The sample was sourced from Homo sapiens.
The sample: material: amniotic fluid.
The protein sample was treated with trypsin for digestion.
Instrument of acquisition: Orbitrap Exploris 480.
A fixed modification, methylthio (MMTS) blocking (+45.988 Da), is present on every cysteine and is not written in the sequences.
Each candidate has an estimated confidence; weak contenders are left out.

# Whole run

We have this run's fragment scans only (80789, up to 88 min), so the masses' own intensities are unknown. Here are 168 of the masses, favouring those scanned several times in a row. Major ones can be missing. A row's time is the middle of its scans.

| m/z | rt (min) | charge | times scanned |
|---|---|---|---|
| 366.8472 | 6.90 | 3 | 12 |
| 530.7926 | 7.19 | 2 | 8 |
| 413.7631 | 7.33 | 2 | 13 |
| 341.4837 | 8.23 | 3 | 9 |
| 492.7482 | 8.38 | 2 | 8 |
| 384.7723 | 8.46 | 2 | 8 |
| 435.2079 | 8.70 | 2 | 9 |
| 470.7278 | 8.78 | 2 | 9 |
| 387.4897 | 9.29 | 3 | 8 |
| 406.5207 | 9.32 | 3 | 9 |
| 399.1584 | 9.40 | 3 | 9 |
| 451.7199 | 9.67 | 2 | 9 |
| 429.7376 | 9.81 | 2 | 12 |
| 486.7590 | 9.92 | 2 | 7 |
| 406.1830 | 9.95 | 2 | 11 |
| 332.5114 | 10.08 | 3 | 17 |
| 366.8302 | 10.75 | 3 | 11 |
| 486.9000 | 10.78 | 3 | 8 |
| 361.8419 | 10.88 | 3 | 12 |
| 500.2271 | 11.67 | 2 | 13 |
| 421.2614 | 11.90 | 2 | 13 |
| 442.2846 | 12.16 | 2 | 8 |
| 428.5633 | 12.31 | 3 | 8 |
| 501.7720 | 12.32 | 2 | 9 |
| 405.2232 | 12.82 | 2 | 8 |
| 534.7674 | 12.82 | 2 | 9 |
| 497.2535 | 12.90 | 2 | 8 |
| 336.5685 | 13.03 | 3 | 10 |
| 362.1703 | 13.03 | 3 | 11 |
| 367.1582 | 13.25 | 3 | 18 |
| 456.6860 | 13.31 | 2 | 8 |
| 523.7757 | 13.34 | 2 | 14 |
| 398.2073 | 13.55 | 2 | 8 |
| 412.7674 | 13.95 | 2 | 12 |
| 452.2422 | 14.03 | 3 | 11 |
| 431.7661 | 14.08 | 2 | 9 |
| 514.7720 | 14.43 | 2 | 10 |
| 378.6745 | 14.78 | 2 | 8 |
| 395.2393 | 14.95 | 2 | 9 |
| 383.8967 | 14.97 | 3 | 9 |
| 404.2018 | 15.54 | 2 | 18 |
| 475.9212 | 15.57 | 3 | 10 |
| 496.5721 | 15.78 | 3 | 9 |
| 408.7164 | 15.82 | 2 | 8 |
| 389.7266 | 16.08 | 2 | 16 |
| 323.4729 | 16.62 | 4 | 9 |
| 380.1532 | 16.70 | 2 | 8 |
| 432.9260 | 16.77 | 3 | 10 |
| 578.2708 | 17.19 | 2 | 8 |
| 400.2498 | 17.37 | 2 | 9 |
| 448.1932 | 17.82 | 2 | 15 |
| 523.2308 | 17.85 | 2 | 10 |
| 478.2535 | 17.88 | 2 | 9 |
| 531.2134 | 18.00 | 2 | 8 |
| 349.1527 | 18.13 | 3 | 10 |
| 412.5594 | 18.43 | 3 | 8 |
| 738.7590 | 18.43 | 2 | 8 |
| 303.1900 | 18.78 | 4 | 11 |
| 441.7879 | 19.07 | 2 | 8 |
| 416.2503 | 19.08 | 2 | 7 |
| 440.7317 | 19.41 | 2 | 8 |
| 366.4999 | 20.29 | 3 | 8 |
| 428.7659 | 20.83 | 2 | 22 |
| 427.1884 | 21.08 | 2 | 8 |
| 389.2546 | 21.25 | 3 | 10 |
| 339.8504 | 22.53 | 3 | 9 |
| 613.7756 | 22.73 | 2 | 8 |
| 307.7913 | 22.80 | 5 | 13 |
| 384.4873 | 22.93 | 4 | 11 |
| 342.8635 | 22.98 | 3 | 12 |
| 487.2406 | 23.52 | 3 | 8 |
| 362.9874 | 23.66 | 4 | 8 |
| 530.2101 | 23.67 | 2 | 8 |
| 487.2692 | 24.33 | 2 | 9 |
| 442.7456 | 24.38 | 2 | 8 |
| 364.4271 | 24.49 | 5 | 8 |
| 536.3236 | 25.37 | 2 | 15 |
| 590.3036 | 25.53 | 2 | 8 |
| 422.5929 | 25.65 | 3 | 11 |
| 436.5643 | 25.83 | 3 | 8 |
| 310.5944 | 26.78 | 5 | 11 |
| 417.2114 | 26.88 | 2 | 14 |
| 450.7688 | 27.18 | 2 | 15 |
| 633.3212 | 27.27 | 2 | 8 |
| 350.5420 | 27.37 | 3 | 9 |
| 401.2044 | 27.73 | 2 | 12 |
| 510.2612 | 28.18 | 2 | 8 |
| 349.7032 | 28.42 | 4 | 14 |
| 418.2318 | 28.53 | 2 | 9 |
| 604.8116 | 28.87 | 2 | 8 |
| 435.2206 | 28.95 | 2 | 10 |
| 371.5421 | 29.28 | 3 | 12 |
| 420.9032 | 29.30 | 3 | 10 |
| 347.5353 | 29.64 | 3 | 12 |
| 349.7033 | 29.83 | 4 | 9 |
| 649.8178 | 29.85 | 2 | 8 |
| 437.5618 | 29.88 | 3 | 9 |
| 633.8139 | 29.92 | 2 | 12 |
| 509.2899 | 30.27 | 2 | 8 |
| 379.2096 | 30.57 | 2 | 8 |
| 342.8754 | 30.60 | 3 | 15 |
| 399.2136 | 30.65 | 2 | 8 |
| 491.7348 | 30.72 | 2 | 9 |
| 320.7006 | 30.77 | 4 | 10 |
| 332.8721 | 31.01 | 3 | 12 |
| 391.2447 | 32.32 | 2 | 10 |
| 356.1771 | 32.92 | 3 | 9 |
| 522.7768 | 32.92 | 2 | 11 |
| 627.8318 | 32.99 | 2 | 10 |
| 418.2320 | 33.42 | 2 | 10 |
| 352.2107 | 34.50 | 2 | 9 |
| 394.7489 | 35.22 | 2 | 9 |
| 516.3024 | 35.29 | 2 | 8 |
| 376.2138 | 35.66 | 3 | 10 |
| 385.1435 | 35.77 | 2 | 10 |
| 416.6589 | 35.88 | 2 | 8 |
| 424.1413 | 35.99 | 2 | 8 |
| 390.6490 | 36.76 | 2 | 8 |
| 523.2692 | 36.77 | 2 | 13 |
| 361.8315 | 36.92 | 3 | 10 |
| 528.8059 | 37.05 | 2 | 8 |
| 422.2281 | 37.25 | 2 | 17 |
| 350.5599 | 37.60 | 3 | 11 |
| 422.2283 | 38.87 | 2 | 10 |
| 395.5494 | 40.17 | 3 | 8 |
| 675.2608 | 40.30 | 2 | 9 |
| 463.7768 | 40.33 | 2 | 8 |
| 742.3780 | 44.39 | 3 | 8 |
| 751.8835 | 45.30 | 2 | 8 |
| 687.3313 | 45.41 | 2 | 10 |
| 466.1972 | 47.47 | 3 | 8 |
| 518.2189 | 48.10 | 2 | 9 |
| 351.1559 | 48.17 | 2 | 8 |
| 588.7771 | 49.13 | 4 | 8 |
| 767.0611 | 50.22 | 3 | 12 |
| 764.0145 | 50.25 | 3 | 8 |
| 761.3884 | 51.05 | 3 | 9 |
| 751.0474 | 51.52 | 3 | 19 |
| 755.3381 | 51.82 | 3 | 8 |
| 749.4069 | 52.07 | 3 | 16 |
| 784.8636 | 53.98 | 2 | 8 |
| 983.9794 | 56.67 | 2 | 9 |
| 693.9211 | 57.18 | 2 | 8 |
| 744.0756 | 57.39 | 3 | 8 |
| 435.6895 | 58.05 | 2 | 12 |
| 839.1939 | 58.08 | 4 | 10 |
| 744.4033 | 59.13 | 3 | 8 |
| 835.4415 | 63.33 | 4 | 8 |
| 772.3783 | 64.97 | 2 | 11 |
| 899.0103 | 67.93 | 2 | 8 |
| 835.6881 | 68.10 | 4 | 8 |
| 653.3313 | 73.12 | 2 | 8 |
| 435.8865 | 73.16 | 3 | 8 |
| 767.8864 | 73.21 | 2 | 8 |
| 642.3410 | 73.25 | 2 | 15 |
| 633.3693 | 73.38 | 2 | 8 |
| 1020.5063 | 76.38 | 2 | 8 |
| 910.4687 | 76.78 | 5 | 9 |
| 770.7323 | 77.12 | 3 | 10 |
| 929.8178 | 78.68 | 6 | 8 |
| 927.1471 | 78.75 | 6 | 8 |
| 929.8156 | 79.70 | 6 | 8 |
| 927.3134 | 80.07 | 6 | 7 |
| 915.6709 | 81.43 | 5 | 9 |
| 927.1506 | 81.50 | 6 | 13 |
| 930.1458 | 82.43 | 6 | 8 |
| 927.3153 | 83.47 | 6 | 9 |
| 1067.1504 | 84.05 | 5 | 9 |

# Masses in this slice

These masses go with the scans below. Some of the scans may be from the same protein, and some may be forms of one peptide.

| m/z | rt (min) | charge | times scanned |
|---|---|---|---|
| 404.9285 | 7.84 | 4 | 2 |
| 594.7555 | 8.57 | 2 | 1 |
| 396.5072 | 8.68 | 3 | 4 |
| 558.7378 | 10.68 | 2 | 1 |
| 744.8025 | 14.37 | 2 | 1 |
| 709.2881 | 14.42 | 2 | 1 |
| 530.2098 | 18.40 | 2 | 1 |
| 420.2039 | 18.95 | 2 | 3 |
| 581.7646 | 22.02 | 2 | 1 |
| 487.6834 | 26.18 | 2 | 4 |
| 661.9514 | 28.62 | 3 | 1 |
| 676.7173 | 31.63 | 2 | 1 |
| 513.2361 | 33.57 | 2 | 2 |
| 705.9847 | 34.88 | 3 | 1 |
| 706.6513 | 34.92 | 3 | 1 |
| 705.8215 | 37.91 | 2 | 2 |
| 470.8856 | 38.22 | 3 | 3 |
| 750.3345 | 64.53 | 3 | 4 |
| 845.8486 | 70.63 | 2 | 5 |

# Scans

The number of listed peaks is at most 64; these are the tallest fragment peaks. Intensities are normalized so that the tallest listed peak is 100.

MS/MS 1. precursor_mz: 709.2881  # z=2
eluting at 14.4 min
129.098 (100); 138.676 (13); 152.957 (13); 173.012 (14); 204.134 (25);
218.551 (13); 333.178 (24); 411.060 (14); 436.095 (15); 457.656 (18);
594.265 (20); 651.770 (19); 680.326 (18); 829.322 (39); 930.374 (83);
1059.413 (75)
Leading candidate: DDKETCFAEEGK (very likely)
Peak assignments:
| m/z | ion |
|---|---|
| 204.134 | y(2) |
| 333.178 | y(3) |
| 594.265 | y(10)²⁺ |
| 651.770 | y(11)²⁺ |
| 680.326 | y(6) |
| 829.322 | y(7) |
| 930.374 | y(8) |
| 1059.413 | y(9) |

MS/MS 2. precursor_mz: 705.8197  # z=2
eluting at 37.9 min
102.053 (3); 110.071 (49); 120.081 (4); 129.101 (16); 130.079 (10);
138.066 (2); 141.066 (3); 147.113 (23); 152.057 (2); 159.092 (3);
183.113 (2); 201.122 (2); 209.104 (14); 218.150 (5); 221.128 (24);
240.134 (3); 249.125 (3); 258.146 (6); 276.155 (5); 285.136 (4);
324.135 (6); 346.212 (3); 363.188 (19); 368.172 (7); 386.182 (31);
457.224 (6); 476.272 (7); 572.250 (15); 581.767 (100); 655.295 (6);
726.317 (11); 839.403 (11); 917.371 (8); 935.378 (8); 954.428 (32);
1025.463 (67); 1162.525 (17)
Leading candidate: TFHADICTLSEK (near certain)
Peak assignments:
| m/z | ion |
|---|---|
| 110.071 | Imm-H |
| 120.081 | Imm-F |
| 129.101 | y(1)-H2O |
| 147.113 | y(1) |
| 183.113 | LS-H2O internal |
| 201.122 | LS internal |
| 209.104 | HA internal |
| 221.128 | a(2) |
| 249.125 | b(2) |
| 258.146 | y(2)-H2O |
| 276.155 | y(2) |
| 285.136 | FH internal |
| 363.188 | y(3) |
| 368.172 | b(3)-H2O |
| 386.182 | b(3) |
| 457.224 | b(4) |
| 476.272 | y(4) |
| 572.250 | b(5) |
| 581.767 | y(10)²⁺ |
| 655.295 | y(11)²⁺ |
| 726.317 | y(6) |
| 839.403 | y(7) |
| 917.371 | b(8)-H2O |
| 935.378 | b(8) |
| 954.428 | y(8) |
| 1025.463 | y(9) |
| 1162.525 | y(10) |

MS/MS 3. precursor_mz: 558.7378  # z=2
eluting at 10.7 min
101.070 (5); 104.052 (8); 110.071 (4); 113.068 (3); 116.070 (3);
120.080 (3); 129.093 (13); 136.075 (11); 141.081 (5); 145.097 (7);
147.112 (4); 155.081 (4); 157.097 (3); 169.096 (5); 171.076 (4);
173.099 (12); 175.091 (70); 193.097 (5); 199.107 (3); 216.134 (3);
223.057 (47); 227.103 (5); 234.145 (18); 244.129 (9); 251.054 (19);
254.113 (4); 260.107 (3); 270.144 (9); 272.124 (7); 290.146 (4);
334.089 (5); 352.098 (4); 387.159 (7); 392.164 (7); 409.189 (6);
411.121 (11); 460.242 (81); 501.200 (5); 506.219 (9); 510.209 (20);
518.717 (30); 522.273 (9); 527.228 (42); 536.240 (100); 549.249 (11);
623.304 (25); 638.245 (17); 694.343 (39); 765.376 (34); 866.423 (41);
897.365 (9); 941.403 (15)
Leading candidate: TCTAAYPESK (near certain)
Peak assignments:
| m/z | ion |
|---|---|
| 136.075 | Imm-Y |
| 147.112 | y(1) |
| 199.107 | PE-CO internal |
| 216.134 | y(2)-H2O |
| 223.057 | a(2) |
| 227.103 | PE internal |
| 234.145 | y(2) |
| 244.129 | TAA internal |
| 251.054 | b(2) |
| 334.089 | b(3)-H2O |
| 352.098 | b(3) |
| 460.242 | y(4) |
| 623.304 | y(5) |
| 694.343 | y(6) |
| 765.376 | y(7) |
| 866.423 | y(8) |

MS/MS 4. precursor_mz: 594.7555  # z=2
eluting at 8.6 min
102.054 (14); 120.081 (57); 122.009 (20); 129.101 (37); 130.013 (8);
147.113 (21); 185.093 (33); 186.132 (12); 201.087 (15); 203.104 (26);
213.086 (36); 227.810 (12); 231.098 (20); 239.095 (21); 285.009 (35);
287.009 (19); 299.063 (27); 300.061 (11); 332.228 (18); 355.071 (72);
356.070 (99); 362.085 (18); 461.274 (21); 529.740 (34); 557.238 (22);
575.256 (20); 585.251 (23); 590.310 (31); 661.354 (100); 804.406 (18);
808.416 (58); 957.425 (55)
Leading candidate: ETCFAEEGKK via the M+1 peak (very likely)
Peak assignments:
| m/z | ion |
|---|---|
| 102.054 | a(1) |
| 120.081 | Imm-F |
| 129.101 | y(1)-H2O |
| 147.113 | y(1) |
| 201.087 | AE internal |
| 203.104 | a(2) |
| 213.086 | b(2)-H2O |
| 231.098 | b(2) |
| 332.228 | y(3) |
| 362.085 | b(3)-H2O |
| 461.274 | y(4) |
| 529.740 | y(9)²⁺ |
| 585.251 | p-H2O²⁺ |
| 590.310 | y(5) |
| 661.354 | y(6) |
| 808.416 | y(7) |
| 957.425 | y(8) |

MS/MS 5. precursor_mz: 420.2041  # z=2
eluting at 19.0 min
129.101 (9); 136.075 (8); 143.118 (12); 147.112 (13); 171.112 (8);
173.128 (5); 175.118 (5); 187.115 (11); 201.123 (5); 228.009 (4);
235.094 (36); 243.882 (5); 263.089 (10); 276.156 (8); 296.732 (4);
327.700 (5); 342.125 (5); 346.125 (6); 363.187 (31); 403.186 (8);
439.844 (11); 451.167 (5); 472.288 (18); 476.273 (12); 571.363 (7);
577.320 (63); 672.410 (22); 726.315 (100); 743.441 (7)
Relative to scan 2, the neutral mass is about 571.23 Da lighter. Shared peaks include that scan's y(1), y(2), y(3), y(4) and y(6).
Leading candidate: ICTLSEK (near certain)
Peak assignments:
| m/z | ion |
|---|---|
| 129.101 | y(1)-H2O |
| 147.112 | y(1) |
| 173.128 | LS-CO internal |
| 201.123 | LS internal |
| 235.094 | a(2) |
| 263.089 | b(2) |
| 276.156 | y(2) |
| 346.125 | b(3)-H2O |
| 363.187 | y(3) |
| 451.167 | CTLS internal |
| 476.273 | y(4) |
| 577.320 | y(5) |
| 726.315 | y(6) |

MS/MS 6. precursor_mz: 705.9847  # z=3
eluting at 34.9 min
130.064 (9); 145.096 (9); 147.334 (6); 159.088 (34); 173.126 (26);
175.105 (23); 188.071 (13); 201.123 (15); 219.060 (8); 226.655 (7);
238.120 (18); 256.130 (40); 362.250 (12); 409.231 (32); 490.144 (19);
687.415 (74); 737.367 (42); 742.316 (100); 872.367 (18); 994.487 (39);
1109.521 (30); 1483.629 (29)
Leading candidate: ATTVTGTPCQDWAAQEPHR via the M+1 peak (very likely)
Peak assignments:
| m/z | ion |
|---|---|
| 145.096 | a(2) |
| 201.123 | TV internal |
| 256.130 | b(3)-H2O |
| 409.231 | y(3) |
| 490.144 | PCQD internal |
| 737.367 | y(6) |
| 742.316 | y(12)²⁺ |
| 994.487 | y(8) |
| 1109.521 | y(9) |
| 1483.629 | y(12) |

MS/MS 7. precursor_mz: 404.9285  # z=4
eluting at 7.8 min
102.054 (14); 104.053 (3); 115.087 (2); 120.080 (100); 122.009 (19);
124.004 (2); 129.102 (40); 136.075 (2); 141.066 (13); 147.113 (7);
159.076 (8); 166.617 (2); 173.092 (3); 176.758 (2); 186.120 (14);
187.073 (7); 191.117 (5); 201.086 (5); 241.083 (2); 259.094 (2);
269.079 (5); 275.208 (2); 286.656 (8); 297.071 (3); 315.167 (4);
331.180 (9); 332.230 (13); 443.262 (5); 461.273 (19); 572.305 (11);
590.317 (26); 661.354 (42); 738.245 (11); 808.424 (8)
Leading candidate: ADDKETCFAEEGKK (near certain)
Peak assignments:
| m/z | ion |
|---|---|
| 102.054 | Imm-E |
| 120.080 | Imm-F |
| 129.102 | y(1)-H2O |
| 147.113 | y(1) |
| 159.076 | a(2) |
| 166.617 | y(3)²⁺ |
| 173.092 | AE-CO internal |
| 187.073 | b(2) |
| 201.086 | AE internal |
| 241.083 | EE-H2O internal |
| 259.094 | EE internal |
| 269.079 | CF-CO internal |
| 275.208 | y(2) |
| 286.656 | y(5)-H2O²⁺ |
| 297.071 | CF internal |
| 315.167 | EGK internal |
| 331.180 | y(6)²⁺ |
| 332.230 | y(3) |
| 443.262 | y(4)-H2O |
| 461.273 | y(4) |
| 572.305 | y(5)-H2O |
| 590.317 | y(5) |
| 661.354 | y(6) |
| 808.424 | y(7) |

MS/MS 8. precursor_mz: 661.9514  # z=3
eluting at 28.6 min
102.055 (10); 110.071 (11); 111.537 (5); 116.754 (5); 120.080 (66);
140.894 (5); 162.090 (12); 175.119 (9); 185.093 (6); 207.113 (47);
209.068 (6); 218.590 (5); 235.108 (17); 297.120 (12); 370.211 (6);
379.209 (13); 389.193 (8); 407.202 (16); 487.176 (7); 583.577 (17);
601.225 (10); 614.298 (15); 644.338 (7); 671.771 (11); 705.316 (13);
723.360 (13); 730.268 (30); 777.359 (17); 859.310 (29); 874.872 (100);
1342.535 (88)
Leading candidate: FSPATHPSEGLEENYCR via the M+1 peak (very likely)
Peak assignments:
| m/z | ion |
|---|---|
| 102.055 | Imm-E |
| 110.071 | Imm-H |
| 120.080 | Imm-F |
| 175.119 | y(1) |
| 185.093 | SP internal |
| 207.113 | a(2) |
| 235.108 | b(2) |
| 407.202 | PATH internal |
| 487.176 | y(3) |
| 601.225 | y(4) |
| 671.771 | y(11)²⁺ |
| 730.268 | y(5) |
| 859.310 | y(6) |
| 874.872 | y(15)²⁺ |
| 1342.535 | y(11) |

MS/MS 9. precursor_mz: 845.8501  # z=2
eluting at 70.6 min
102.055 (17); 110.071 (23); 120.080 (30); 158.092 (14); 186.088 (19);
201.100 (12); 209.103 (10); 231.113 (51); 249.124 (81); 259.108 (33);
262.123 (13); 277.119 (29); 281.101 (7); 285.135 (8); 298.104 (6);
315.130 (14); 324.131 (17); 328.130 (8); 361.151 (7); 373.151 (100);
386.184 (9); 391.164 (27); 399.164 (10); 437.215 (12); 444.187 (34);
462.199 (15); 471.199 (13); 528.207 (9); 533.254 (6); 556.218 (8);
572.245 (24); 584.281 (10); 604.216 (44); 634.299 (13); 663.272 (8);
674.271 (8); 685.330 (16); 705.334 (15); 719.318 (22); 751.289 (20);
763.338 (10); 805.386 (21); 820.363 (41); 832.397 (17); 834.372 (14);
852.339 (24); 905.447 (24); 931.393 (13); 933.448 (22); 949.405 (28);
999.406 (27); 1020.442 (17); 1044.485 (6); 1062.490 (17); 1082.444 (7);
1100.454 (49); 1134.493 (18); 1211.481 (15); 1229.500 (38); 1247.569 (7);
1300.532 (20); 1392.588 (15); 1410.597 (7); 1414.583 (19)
Leading candidate: EFNAETFTFHADIC (near certain)
Peak assignments:
| m/z | ion |
|---|---|
| 102.055 | a(1) |
| 110.071 | Imm-H |
| 120.080 | Imm-F |
| 158.092 | NA-CO internal |
| 186.088 | NA internal |
| 209.103 | HA internal |
| 249.124 | a(2) |
| 259.108 | b(2)-H2O |
| 277.119 | b(2) |
| 281.101 | y(2) |
| 285.135 | FH internal |
| 315.130 | NAE internal |
| 324.131 | HAD internal |
| 373.151 | b(3)-H2O |
| 386.184 | TFH internal |
| 391.164 | b(3) |
| 437.215 | HADI internal |
| 444.187 | b(4)-H2O |
| 462.199 | b(4) |
| 471.199 | FHAD internal |
| 533.254 | FTFH internal |
| 604.216 | y(5) |
| 674.271 | b(6)-H2O |
| 751.289 | y(6) |
| 852.339 | y(7) |
| 999.406 | y(8) |
| 1082.444 | y(9)-H2O |
| 1100.454 | y(9) |
| 1211.481 | y(10)-H2O |
| 1229.500 | y(10) |
| 1300.532 | y(11) |
| 1392.588 | b(12)-H2O |
| 1410.597 | b(12) |
| 1414.583 | y(12) |

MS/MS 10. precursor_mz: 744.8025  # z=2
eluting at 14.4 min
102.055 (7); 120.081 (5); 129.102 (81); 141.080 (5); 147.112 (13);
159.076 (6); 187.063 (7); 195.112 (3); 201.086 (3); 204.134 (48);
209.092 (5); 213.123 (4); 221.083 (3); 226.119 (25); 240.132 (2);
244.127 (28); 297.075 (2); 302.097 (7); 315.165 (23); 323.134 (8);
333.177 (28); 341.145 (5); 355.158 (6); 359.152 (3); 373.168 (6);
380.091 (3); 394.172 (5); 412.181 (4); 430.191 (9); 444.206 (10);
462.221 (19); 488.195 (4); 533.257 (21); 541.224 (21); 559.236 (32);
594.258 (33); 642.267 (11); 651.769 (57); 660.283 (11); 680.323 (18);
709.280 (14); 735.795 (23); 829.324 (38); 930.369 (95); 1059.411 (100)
Compared with scan 1, the neutral mass is about 71.03 Da heavier. Recurring here: that scan's y(2), y(3), y(6), y(7), y(8), y(9), y(10)²⁺ and y(11)²⁺.
Leading candidate: ADDKETCFAEEGK (near certain)
Peak assignments:
| m/z | ion |
|---|---|
| 102.055 | Imm-E |
| 120.081 | Imm-F |
| 129.102 | y(1)-H2O |
| 147.112 | y(1) |
| 159.076 | a(2) |
| 201.086 | AE internal |
| 204.134 | y(2) |
| 244.127 | DK internal |
| 302.097 | b(3) |
| 315.165 | y(3)-H2O |
| 333.177 | y(3) |
| 380.091 | ETC internal |
| 412.181 | b(4)-H2O |
| 430.191 | b(4) |
| 444.206 | y(4)-H2O |
| 462.221 | y(4) |
| 488.195 | DDKE internal |
| 533.257 | y(5) |
| 541.224 | b(5)-H2O |
| 559.236 | b(5) |
| 594.258 | y(10)²⁺ |
| 642.267 | b(6)-H2O |
| 651.769 | y(11)²⁺ |
| 660.283 | b(6) |
| 680.323 | y(6) |
| 709.280 | y(12)²⁺ |
| 735.795 | p-H2O²⁺ |
| 829.324 | y(7) |
| 930.369 | y(8) |
| 1059.411 | y(9) |

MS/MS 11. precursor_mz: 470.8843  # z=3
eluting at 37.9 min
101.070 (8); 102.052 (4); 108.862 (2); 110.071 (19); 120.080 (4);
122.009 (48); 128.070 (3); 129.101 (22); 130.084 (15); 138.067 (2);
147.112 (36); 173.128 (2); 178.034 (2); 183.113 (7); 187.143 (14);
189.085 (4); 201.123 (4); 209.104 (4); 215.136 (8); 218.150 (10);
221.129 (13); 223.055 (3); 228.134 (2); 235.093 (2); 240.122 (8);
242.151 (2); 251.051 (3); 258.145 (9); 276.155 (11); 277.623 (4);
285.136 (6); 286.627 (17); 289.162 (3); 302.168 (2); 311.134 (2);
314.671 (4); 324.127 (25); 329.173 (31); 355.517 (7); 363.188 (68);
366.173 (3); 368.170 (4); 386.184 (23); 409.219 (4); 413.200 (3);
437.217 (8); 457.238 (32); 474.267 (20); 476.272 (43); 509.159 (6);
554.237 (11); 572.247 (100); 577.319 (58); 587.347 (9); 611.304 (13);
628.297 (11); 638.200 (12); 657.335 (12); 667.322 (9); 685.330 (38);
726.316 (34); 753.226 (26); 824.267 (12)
Same neutral mass as scan 2, in a different charge state and at about the same time. Recurring here: that scan's b(3), b(5), y(1), y(2), y(3), y(4) and y(6).
Leading candidate: TFHADICTLSEK (near certain)
Peak assignments:
| m/z | ion |
|---|---|
| 110.071 | Imm-H |
| 120.080 | Imm-F |
| 129.101 | y(1)-H2O |
| 147.112 | y(1) |
| 173.128 | LS-CO internal |
| 183.113 | LS-H2O internal |
| 201.123 | LS internal |
| 209.104 | HA internal |
| 221.129 | a(2) |
| 251.051 | CT internal |
| 258.145 | y(2)-H2O |
| 276.155 | y(2) |
| 277.623 | b(5)-H2O²⁺ |
| 285.136 | FH internal |
| 286.627 | b(5)²⁺ |
| 289.162 | y(5)²⁺ |
| 302.168 | TLS internal |
| 363.188 | y(3) |
| 368.170 | b(3)-H2O |
| 386.184 | b(3) |
| 437.217 | HADI internal |
| 476.272 | y(4) |
| 554.237 | b(5)-H2O |
| 572.247 | b(5) |
| 577.319 | y(5) |
| 657.335 | a(6) |
| 667.322 | b(6)-H2O |
| 685.330 | b(6) |
| 726.316 | y(6) |

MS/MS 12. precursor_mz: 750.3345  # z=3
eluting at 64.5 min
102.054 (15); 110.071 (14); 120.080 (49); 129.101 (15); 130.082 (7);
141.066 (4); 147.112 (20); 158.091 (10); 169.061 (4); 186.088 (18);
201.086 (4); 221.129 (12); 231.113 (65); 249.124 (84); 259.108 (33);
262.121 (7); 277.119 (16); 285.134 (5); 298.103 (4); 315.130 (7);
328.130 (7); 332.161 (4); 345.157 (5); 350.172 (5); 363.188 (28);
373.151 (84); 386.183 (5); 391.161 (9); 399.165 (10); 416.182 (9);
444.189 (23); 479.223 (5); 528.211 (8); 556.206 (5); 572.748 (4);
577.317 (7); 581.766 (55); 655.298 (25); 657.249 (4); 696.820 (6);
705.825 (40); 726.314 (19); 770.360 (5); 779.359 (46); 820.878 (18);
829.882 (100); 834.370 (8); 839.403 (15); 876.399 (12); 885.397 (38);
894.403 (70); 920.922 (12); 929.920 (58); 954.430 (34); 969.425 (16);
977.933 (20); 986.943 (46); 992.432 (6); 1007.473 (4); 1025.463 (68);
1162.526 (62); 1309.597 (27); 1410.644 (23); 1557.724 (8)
Compared with scan 9, the neutral mass is about 558.30 Da heavier. Shared peaks include scan 9's b(2) and b(3). Moved by the same mass: scan 9's y(2) to 839.403 (y(7) here), y(5) to 1162.526 (y(10) here), y(6) to 1309.597 (y(11) here), y(7) to 1410.644 (y(12) here), y(8) to 1557.724 (y(13) here).
Leading candidate: EFNAETFTFHADICTLSEK (near certain)
Peak assignments:
| m/z | ion |
|---|---|
| 102.054 | a(1) |
| 110.071 | Imm-H |
| 120.080 | Imm-F |
| 129.101 | y(1)-H2O |
| 147.112 | y(1) |
| 158.091 | NA-CO internal |
| 186.088 | NA internal |
| 201.086 | AE internal |
| 249.124 | a(2) |
| 259.108 | b(2)-H2O |
| 262.121 | FN internal |
| 277.119 | b(2) |
| 285.134 | FH internal |
| 315.130 | NAE internal |
| 332.161 | TFT-H2O internal |
| 350.172 | TFT internal |
| 363.188 | y(3) |
| 373.151 | b(3)-H2O |
| 386.183 | TFH internal |
| 391.161 | b(3) |
| 416.182 | NAET internal |
| 444.189 | b(4)-H2O |
| 577.317 | y(5) |
| 581.766 | y(10)²⁺ |
| 655.298 | y(11)²⁺ |
| 696.820 | y(12)-H2O²⁺ |
| 705.825 | y(12)²⁺ |
| 726.314 | y(6) |
| 770.360 | y(13)-H2O²⁺ |
| 779.359 | y(13)²⁺ |
| 820.878 | y(14)-H2O²⁺ |
| 829.882 | y(14)²⁺ |
| 839.403 | y(7) |
| 885.397 | y(15)-H2O²⁺ |
| 894.403 | y(15)²⁺ |
| 920.922 | y(16)-H2O²⁺ |
| 929.920 | y(16)²⁺ |
| 954.430 | y(8) |
| 977.933 | y(17)-H2O²⁺ |
| 986.943 | y(17)²⁺ |
| 1025.463 | y(9) |
| 1162.526 | y(10) |
| 1309.597 | y(11) |
| 1410.644 | y(12) |
| 1557.724 | y(13) |

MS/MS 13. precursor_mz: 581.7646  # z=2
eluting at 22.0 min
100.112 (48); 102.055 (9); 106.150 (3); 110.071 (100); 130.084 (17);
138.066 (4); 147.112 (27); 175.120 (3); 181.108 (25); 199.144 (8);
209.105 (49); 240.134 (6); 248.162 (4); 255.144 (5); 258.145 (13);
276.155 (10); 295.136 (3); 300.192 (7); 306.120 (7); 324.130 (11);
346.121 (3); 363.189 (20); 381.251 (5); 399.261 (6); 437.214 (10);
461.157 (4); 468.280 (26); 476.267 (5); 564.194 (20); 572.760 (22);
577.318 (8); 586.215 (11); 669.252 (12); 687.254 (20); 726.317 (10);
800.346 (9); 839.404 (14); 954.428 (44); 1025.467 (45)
Compared with scan 2, the neutral mass is about 248.11 Da lighter. The peaks in common include scan 2's y(1), y(2), y(3), y(4), y(6), y(7), y(8) and y(9). Moved by the same mass: that scan's b(8) to 687.254 (b(6) here).
Leading candidate: HADICTLSEK (near certain)
Peak assignments:
| m/z | ion |
|---|---|
| 102.055 | Imm-E |
| 110.071 | Imm-H |
| 130.084 | y(1)-NH3 |
| 147.112 | y(1) |
| 181.108 | a(2) |
| 209.105 | b(2) |
| 258.145 | y(2)-H2O |
| 276.155 | y(2) |
| 306.120 | b(3)-H2O |
| 324.130 | b(3) |
| 363.189 | y(3) |
| 437.214 | b(4) |
| 476.267 | y(4) |
| 572.760 | p-H2O²⁺ |
| 577.318 | y(5) |
| 586.215 | b(5) |
| 669.252 | b(6)-H2O |
| 687.254 | b(6) |
| 726.317 | y(6) |
| 800.346 | b(7) |
| 839.404 | y(7) |
| 954.428 | y(8) |
| 1025.467 | y(9) |

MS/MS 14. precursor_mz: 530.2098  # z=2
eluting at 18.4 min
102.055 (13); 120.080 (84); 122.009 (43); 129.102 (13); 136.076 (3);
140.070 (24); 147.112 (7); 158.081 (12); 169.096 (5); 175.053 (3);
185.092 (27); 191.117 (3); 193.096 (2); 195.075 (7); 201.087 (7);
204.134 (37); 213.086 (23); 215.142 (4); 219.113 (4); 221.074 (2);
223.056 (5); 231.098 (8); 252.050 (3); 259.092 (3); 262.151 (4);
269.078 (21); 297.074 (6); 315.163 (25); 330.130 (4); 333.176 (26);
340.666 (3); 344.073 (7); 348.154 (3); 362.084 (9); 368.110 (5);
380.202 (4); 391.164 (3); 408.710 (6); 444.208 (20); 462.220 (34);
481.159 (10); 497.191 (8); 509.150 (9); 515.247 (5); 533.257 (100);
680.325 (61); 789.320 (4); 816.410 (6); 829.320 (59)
Relative to scan 1, the neutral mass is about 358.16 Da lighter. Recurring here: scan 1's y(2), y(3), y(6) and y(7).
Leading candidate: ETCFAEEGK (near certain)
Peak assignments:
| m/z | ion |
|---|---|
| 102.055 | a(1) |
| 120.080 | Imm-F |
| 129.102 | y(1)-H2O |
| 147.112 | y(1) |
| 191.117 | FA-CO internal |
| 201.087 | AE internal |
| 204.134 | y(2) |
| 213.086 | b(2)-H2O |
| 219.113 | FA internal |
| 231.098 | b(2) |
| 259.092 | EE internal |
| 269.078 | CF-CO internal |
| 297.074 | CF internal |
| 315.163 | y(3)-H2O |
| 330.130 | AEE internal |
| 333.176 | y(3) |
| 340.666 | y(6)²⁺ |
| 348.154 | FAE internal |
| 362.084 | b(3)-H2O |
| 368.110 | CFA internal |
| 444.208 | y(4)-H2O |
| 462.220 | y(4) |
| 509.150 | b(4)-H2O |
| 515.247 | y(5)-H2O |
| 533.257 | y(5) |
| 680.325 | y(6) |
| 829.320 | y(7) |

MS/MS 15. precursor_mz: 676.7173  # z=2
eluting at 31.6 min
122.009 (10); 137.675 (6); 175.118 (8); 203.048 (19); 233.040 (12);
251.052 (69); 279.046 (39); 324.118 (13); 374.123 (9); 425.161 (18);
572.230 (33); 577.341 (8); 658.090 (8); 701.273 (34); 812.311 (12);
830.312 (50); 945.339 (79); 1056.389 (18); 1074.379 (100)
Leading candidate: CEEDEEFTCR (near certain)
Peak assignments:
| m/z | ion |
|---|---|
| 122.009 | a(1) |
| 175.118 | y(1) |
| 251.052 | a(2) |
| 279.046 | b(2) |
| 324.118 | y(2) |
| 425.161 | y(3) |
| 572.230 | y(4) |
| 701.273 | y(5) |
| 812.311 | y(6)-H2O |
| 830.312 | y(6) |
| 945.339 | y(7) |
| 1074.379 | y(8) |

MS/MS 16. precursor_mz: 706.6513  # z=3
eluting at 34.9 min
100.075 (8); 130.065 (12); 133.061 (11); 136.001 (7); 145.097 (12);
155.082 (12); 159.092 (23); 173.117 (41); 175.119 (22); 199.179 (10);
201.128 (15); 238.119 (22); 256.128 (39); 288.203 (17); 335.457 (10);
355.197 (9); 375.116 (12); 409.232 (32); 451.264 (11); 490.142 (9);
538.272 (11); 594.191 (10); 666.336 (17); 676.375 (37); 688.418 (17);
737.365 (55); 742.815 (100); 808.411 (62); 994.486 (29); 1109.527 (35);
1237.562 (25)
Leading candidate: ATTVTGTPCQDWAAQEPHR via the M+3 peak (toss-up); or ATTVTGTPCQ[Deamidated]DWAAQEPHR via the M+2 peak (toss-up)
Deamidation and a 13C precursor both add about 1 Da.
Peak assignments for the leading candidate:
| m/z | ion |
|---|---|
| 145.097 | a(2) |
| 155.082 | b(2)-H2O |
| 159.092 | Imm-W |
| 175.119 | y(1) |
| 256.128 | b(3)-H2O |
| 355.197 | b(4)-H2O |
| 375.116 | PCQ internal |
| 409.232 | y(3) |
| 490.142 | PCQD internal |
| 538.272 | y(4) |
| 666.336 | y(5) |
| 737.365 | y(6) |
| 808.411 | y(7) |
| 994.486 | y(8) |
| 1109.527 | y(9) |
| 1237.562 | y(10) |

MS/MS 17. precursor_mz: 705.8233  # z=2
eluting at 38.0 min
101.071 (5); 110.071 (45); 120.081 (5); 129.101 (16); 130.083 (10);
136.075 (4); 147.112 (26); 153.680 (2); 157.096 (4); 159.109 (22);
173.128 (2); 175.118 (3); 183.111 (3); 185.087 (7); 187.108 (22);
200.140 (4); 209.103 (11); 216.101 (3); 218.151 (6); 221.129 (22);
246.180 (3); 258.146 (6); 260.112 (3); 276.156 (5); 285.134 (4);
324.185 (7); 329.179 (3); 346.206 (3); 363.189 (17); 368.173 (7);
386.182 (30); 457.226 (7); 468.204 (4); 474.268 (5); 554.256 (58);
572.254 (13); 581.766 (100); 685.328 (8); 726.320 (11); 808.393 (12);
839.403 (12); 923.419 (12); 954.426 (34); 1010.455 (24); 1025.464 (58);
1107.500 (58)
The same neutral mass as scan 11, at another charge and at about the same time. Recurring here: that scan's b(3), b(5), b(6), y(1), y(2), y(3) and y(6).
Leading candidate: TFHADICTLSEK (near certain)
Peak assignments:
| m/z | ion |
|---|---|
| 110.071 | Imm-H |
| 120.081 | Imm-F |
| 129.101 | y(1)-H2O |
| 147.112 | y(1) |
| 209.103 | HA internal |
| 221.129 | a(2) |
| 258.146 | y(2)-H2O |
| 276.156 | y(2) |
| 285.134 | FH internal |
| 363.189 | y(3) |
| 368.173 | b(3)-H2O |
| 386.182 | b(3) |
| 457.226 | b(4) |
| 572.254 | b(5) |
| 581.766 | y(10)²⁺ |
| 685.328 | b(6) |
| 726.320 | y(6) |
| 839.403 | y(7) |
| 954.426 | y(8) |
| 1025.464 | y(9) |

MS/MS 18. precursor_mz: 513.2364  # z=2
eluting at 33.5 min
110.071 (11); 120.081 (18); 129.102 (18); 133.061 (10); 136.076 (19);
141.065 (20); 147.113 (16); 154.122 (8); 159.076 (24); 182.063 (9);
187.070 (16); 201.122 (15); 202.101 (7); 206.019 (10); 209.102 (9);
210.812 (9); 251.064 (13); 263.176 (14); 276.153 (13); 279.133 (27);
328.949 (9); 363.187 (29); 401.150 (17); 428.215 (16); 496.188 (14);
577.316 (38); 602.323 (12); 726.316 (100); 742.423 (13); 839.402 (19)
Compared with scan 13, the neutral mass is about 137.06 Da lighter. Recurring here: scan 13's y(1), y(2), y(3), y(5), y(6) and y(7). Shifted by that mass: scan 13's b(3) to 187.070 (b(2) here).
Leading candidate: ADICTLSEK (near certain)
Peak assignments:
| m/z | ion |
|---|---|
| 129.102 | y(1)-H2O |
| 147.113 | y(1) |
| 159.076 | a(2) |
| 187.070 | b(2) |
| 201.122 | LS internal |
| 276.153 | y(2) |
| 363.187 | y(3) |
| 577.316 | y(5) |
| 726.316 | y(6) |
| 839.402 | y(7) |

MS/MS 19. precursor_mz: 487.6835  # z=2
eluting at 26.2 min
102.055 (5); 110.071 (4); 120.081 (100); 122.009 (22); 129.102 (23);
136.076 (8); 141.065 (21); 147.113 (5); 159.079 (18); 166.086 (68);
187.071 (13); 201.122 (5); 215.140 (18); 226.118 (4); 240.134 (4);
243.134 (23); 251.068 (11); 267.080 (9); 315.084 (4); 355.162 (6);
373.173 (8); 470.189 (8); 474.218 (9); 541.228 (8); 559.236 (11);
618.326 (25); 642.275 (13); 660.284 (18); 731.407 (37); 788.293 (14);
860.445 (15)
Against scan 10, this peptide measures about 514.24 Da lighter. Shared peaks include scan 10's b(5) and b(6). Shifted by that mass: that scan's y(6) to 166.086 (y(1) here), y(7) to 315.084 (y(2) here).
Leading candidate: ADDKETCF (near certain)
Peak assignments:
| m/z | ion |
|---|---|
| 102.055 | Imm-E |
| 120.081 | Imm-F |
| 166.086 | y(1) |
| 187.071 | b(2) |
| 315.084 | y(2) |
| 355.162 | DKE-H2O internal |
| 373.173 | DKE internal |
| 474.218 | DKET internal |
| 541.228 | b(5)-H2O |
| 559.236 | b(5) |
| 642.275 | b(6)-H2O |
| 660.284 | b(6) |
| 788.293 | y(6) |

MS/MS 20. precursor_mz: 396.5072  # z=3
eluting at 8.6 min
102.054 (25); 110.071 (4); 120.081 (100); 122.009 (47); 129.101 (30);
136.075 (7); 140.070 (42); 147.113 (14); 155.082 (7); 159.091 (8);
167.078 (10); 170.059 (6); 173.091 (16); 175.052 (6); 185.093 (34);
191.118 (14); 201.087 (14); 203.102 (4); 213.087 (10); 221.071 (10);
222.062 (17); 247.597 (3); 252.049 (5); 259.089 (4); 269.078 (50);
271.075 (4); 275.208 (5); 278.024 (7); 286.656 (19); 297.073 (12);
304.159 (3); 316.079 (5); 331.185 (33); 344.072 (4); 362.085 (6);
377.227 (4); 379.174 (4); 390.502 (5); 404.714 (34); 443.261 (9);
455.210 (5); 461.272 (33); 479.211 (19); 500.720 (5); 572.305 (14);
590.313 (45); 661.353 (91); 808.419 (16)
Compared with scan 14, the neutral mass is about 128.09 Da heavier. The peaks in common include that scan's y(1). Shifted by that mass, divided by the ion's charge: that scan's y(3) to 461.272 (y(4) here), y(4) to 590.313 (y(5) here), y(5) to 661.353 (y(6) here), y(6) to 808.419 (y(7) here), y(6)²⁺ to 404.714 (y(7)²⁺ here).
Leading candidate: ETCFAEEGKK (near certain)
Peak assignments:
| m/z | ion |
|---|---|
| 102.054 | a(1) |
| 120.081 | Imm-F |
| 129.101 | y(1)-H2O |
| 147.113 | y(1) |
| 173.091 | AE-CO internal |
| 201.087 | AE internal |
| 203.102 | a(2) |
| 213.087 | b(2)-H2O |
| 269.078 | CF-CO internal |
| 275.208 | y(2) |
| 286.656 | y(5)-H2O²⁺ |
| 297.073 | CF internal |
| 331.185 | y(6)²⁺ |
| 362.085 | b(3)-H2O |
| 390.502 | p-H2O³⁺ |
| 404.714 | y(7)²⁺ |
| 443.261 | y(4)-H2O |
| 461.272 | y(4) |
| 479.211 | y(8)²⁺ |
| 572.305 | y(5)-H2O |
| 590.313 | y(5) |
| 661.353 | y(6) |
| 808.419 | y(7) |

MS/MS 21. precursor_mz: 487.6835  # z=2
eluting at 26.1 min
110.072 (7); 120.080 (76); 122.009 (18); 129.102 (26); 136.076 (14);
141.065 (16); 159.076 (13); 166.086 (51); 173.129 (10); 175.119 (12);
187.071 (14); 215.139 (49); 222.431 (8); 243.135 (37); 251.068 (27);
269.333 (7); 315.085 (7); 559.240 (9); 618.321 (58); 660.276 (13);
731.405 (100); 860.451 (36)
The same precursor as scan 19 and at about the same time. The peaks in common include that scan's b(2), b(5), b(6), y(1) and y(2).
Leading candidate: ADDKETCF (near certain)
Peak assignments:
| m/z | ion |
|---|---|
| 120.080 | Imm-F |
| 159.076 | a(2) |
| 166.086 | y(1) |
| 187.071 | b(2) |
| 315.085 | y(2) |
| 559.240 | b(5) |
| 660.276 | b(6) |

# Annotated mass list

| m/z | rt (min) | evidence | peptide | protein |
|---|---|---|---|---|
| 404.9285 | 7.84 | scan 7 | ADDKETCFAEEGKK | ALB |
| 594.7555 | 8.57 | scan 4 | ETCFAEEGKK via the M+1 peak | ALB |
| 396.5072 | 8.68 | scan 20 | ETCFAEEGKK | ALB |
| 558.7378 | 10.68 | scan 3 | TCTAAYPESK | IGHA1 |
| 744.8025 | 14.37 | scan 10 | ADDKETCFAEEGK | ALB |
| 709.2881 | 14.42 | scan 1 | DDKETCFAEEGK | ALB |
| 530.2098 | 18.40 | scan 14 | ETCFAEEGK | ALB |
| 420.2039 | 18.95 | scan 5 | ICTLSEK | ALB |
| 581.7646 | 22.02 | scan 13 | HADICTLSEK | ALB |
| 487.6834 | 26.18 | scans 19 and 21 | ADDKETCF | ALB |
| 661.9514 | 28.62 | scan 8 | FSPATHPSEGLEENYCR via the M+1 peak | PLG |
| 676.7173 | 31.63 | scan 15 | CEEDEEFTCR | PLG |
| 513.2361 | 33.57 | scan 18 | ADICTLSEK | ALB |
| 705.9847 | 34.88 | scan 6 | ATTVTGTPCQDWAAQEPHR via the M+1 peak | PLG |
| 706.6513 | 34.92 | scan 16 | ATTVTGTPCQDWAAQEPHR via the M+3 peak (uncertain) | PLG |
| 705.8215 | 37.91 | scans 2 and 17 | TFHADICTLSEK | ALB |
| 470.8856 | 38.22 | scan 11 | TFHADICTLSEK | ALB |
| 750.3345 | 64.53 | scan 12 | EFNAETFTFHADICTLSEK | ALB |
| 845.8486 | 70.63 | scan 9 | EFNAETFTFHADIC | ALB |

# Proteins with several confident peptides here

- Scans 1, 2, 4, 5, 7, 9, 10, 11, 12, 13, 14, 17, 18, 19, 20 and 21: 12 peptides of Albumin (ALB, P02768). These scans cover residues 525-543 and 585-598 of its 609 residues.
- Scans 6, 8, 15 and 16: 3 peptides of Plasminogen (PLG, P00747). These scans cover residues 53-62, 137-153 and 494-512 of its 810 residues.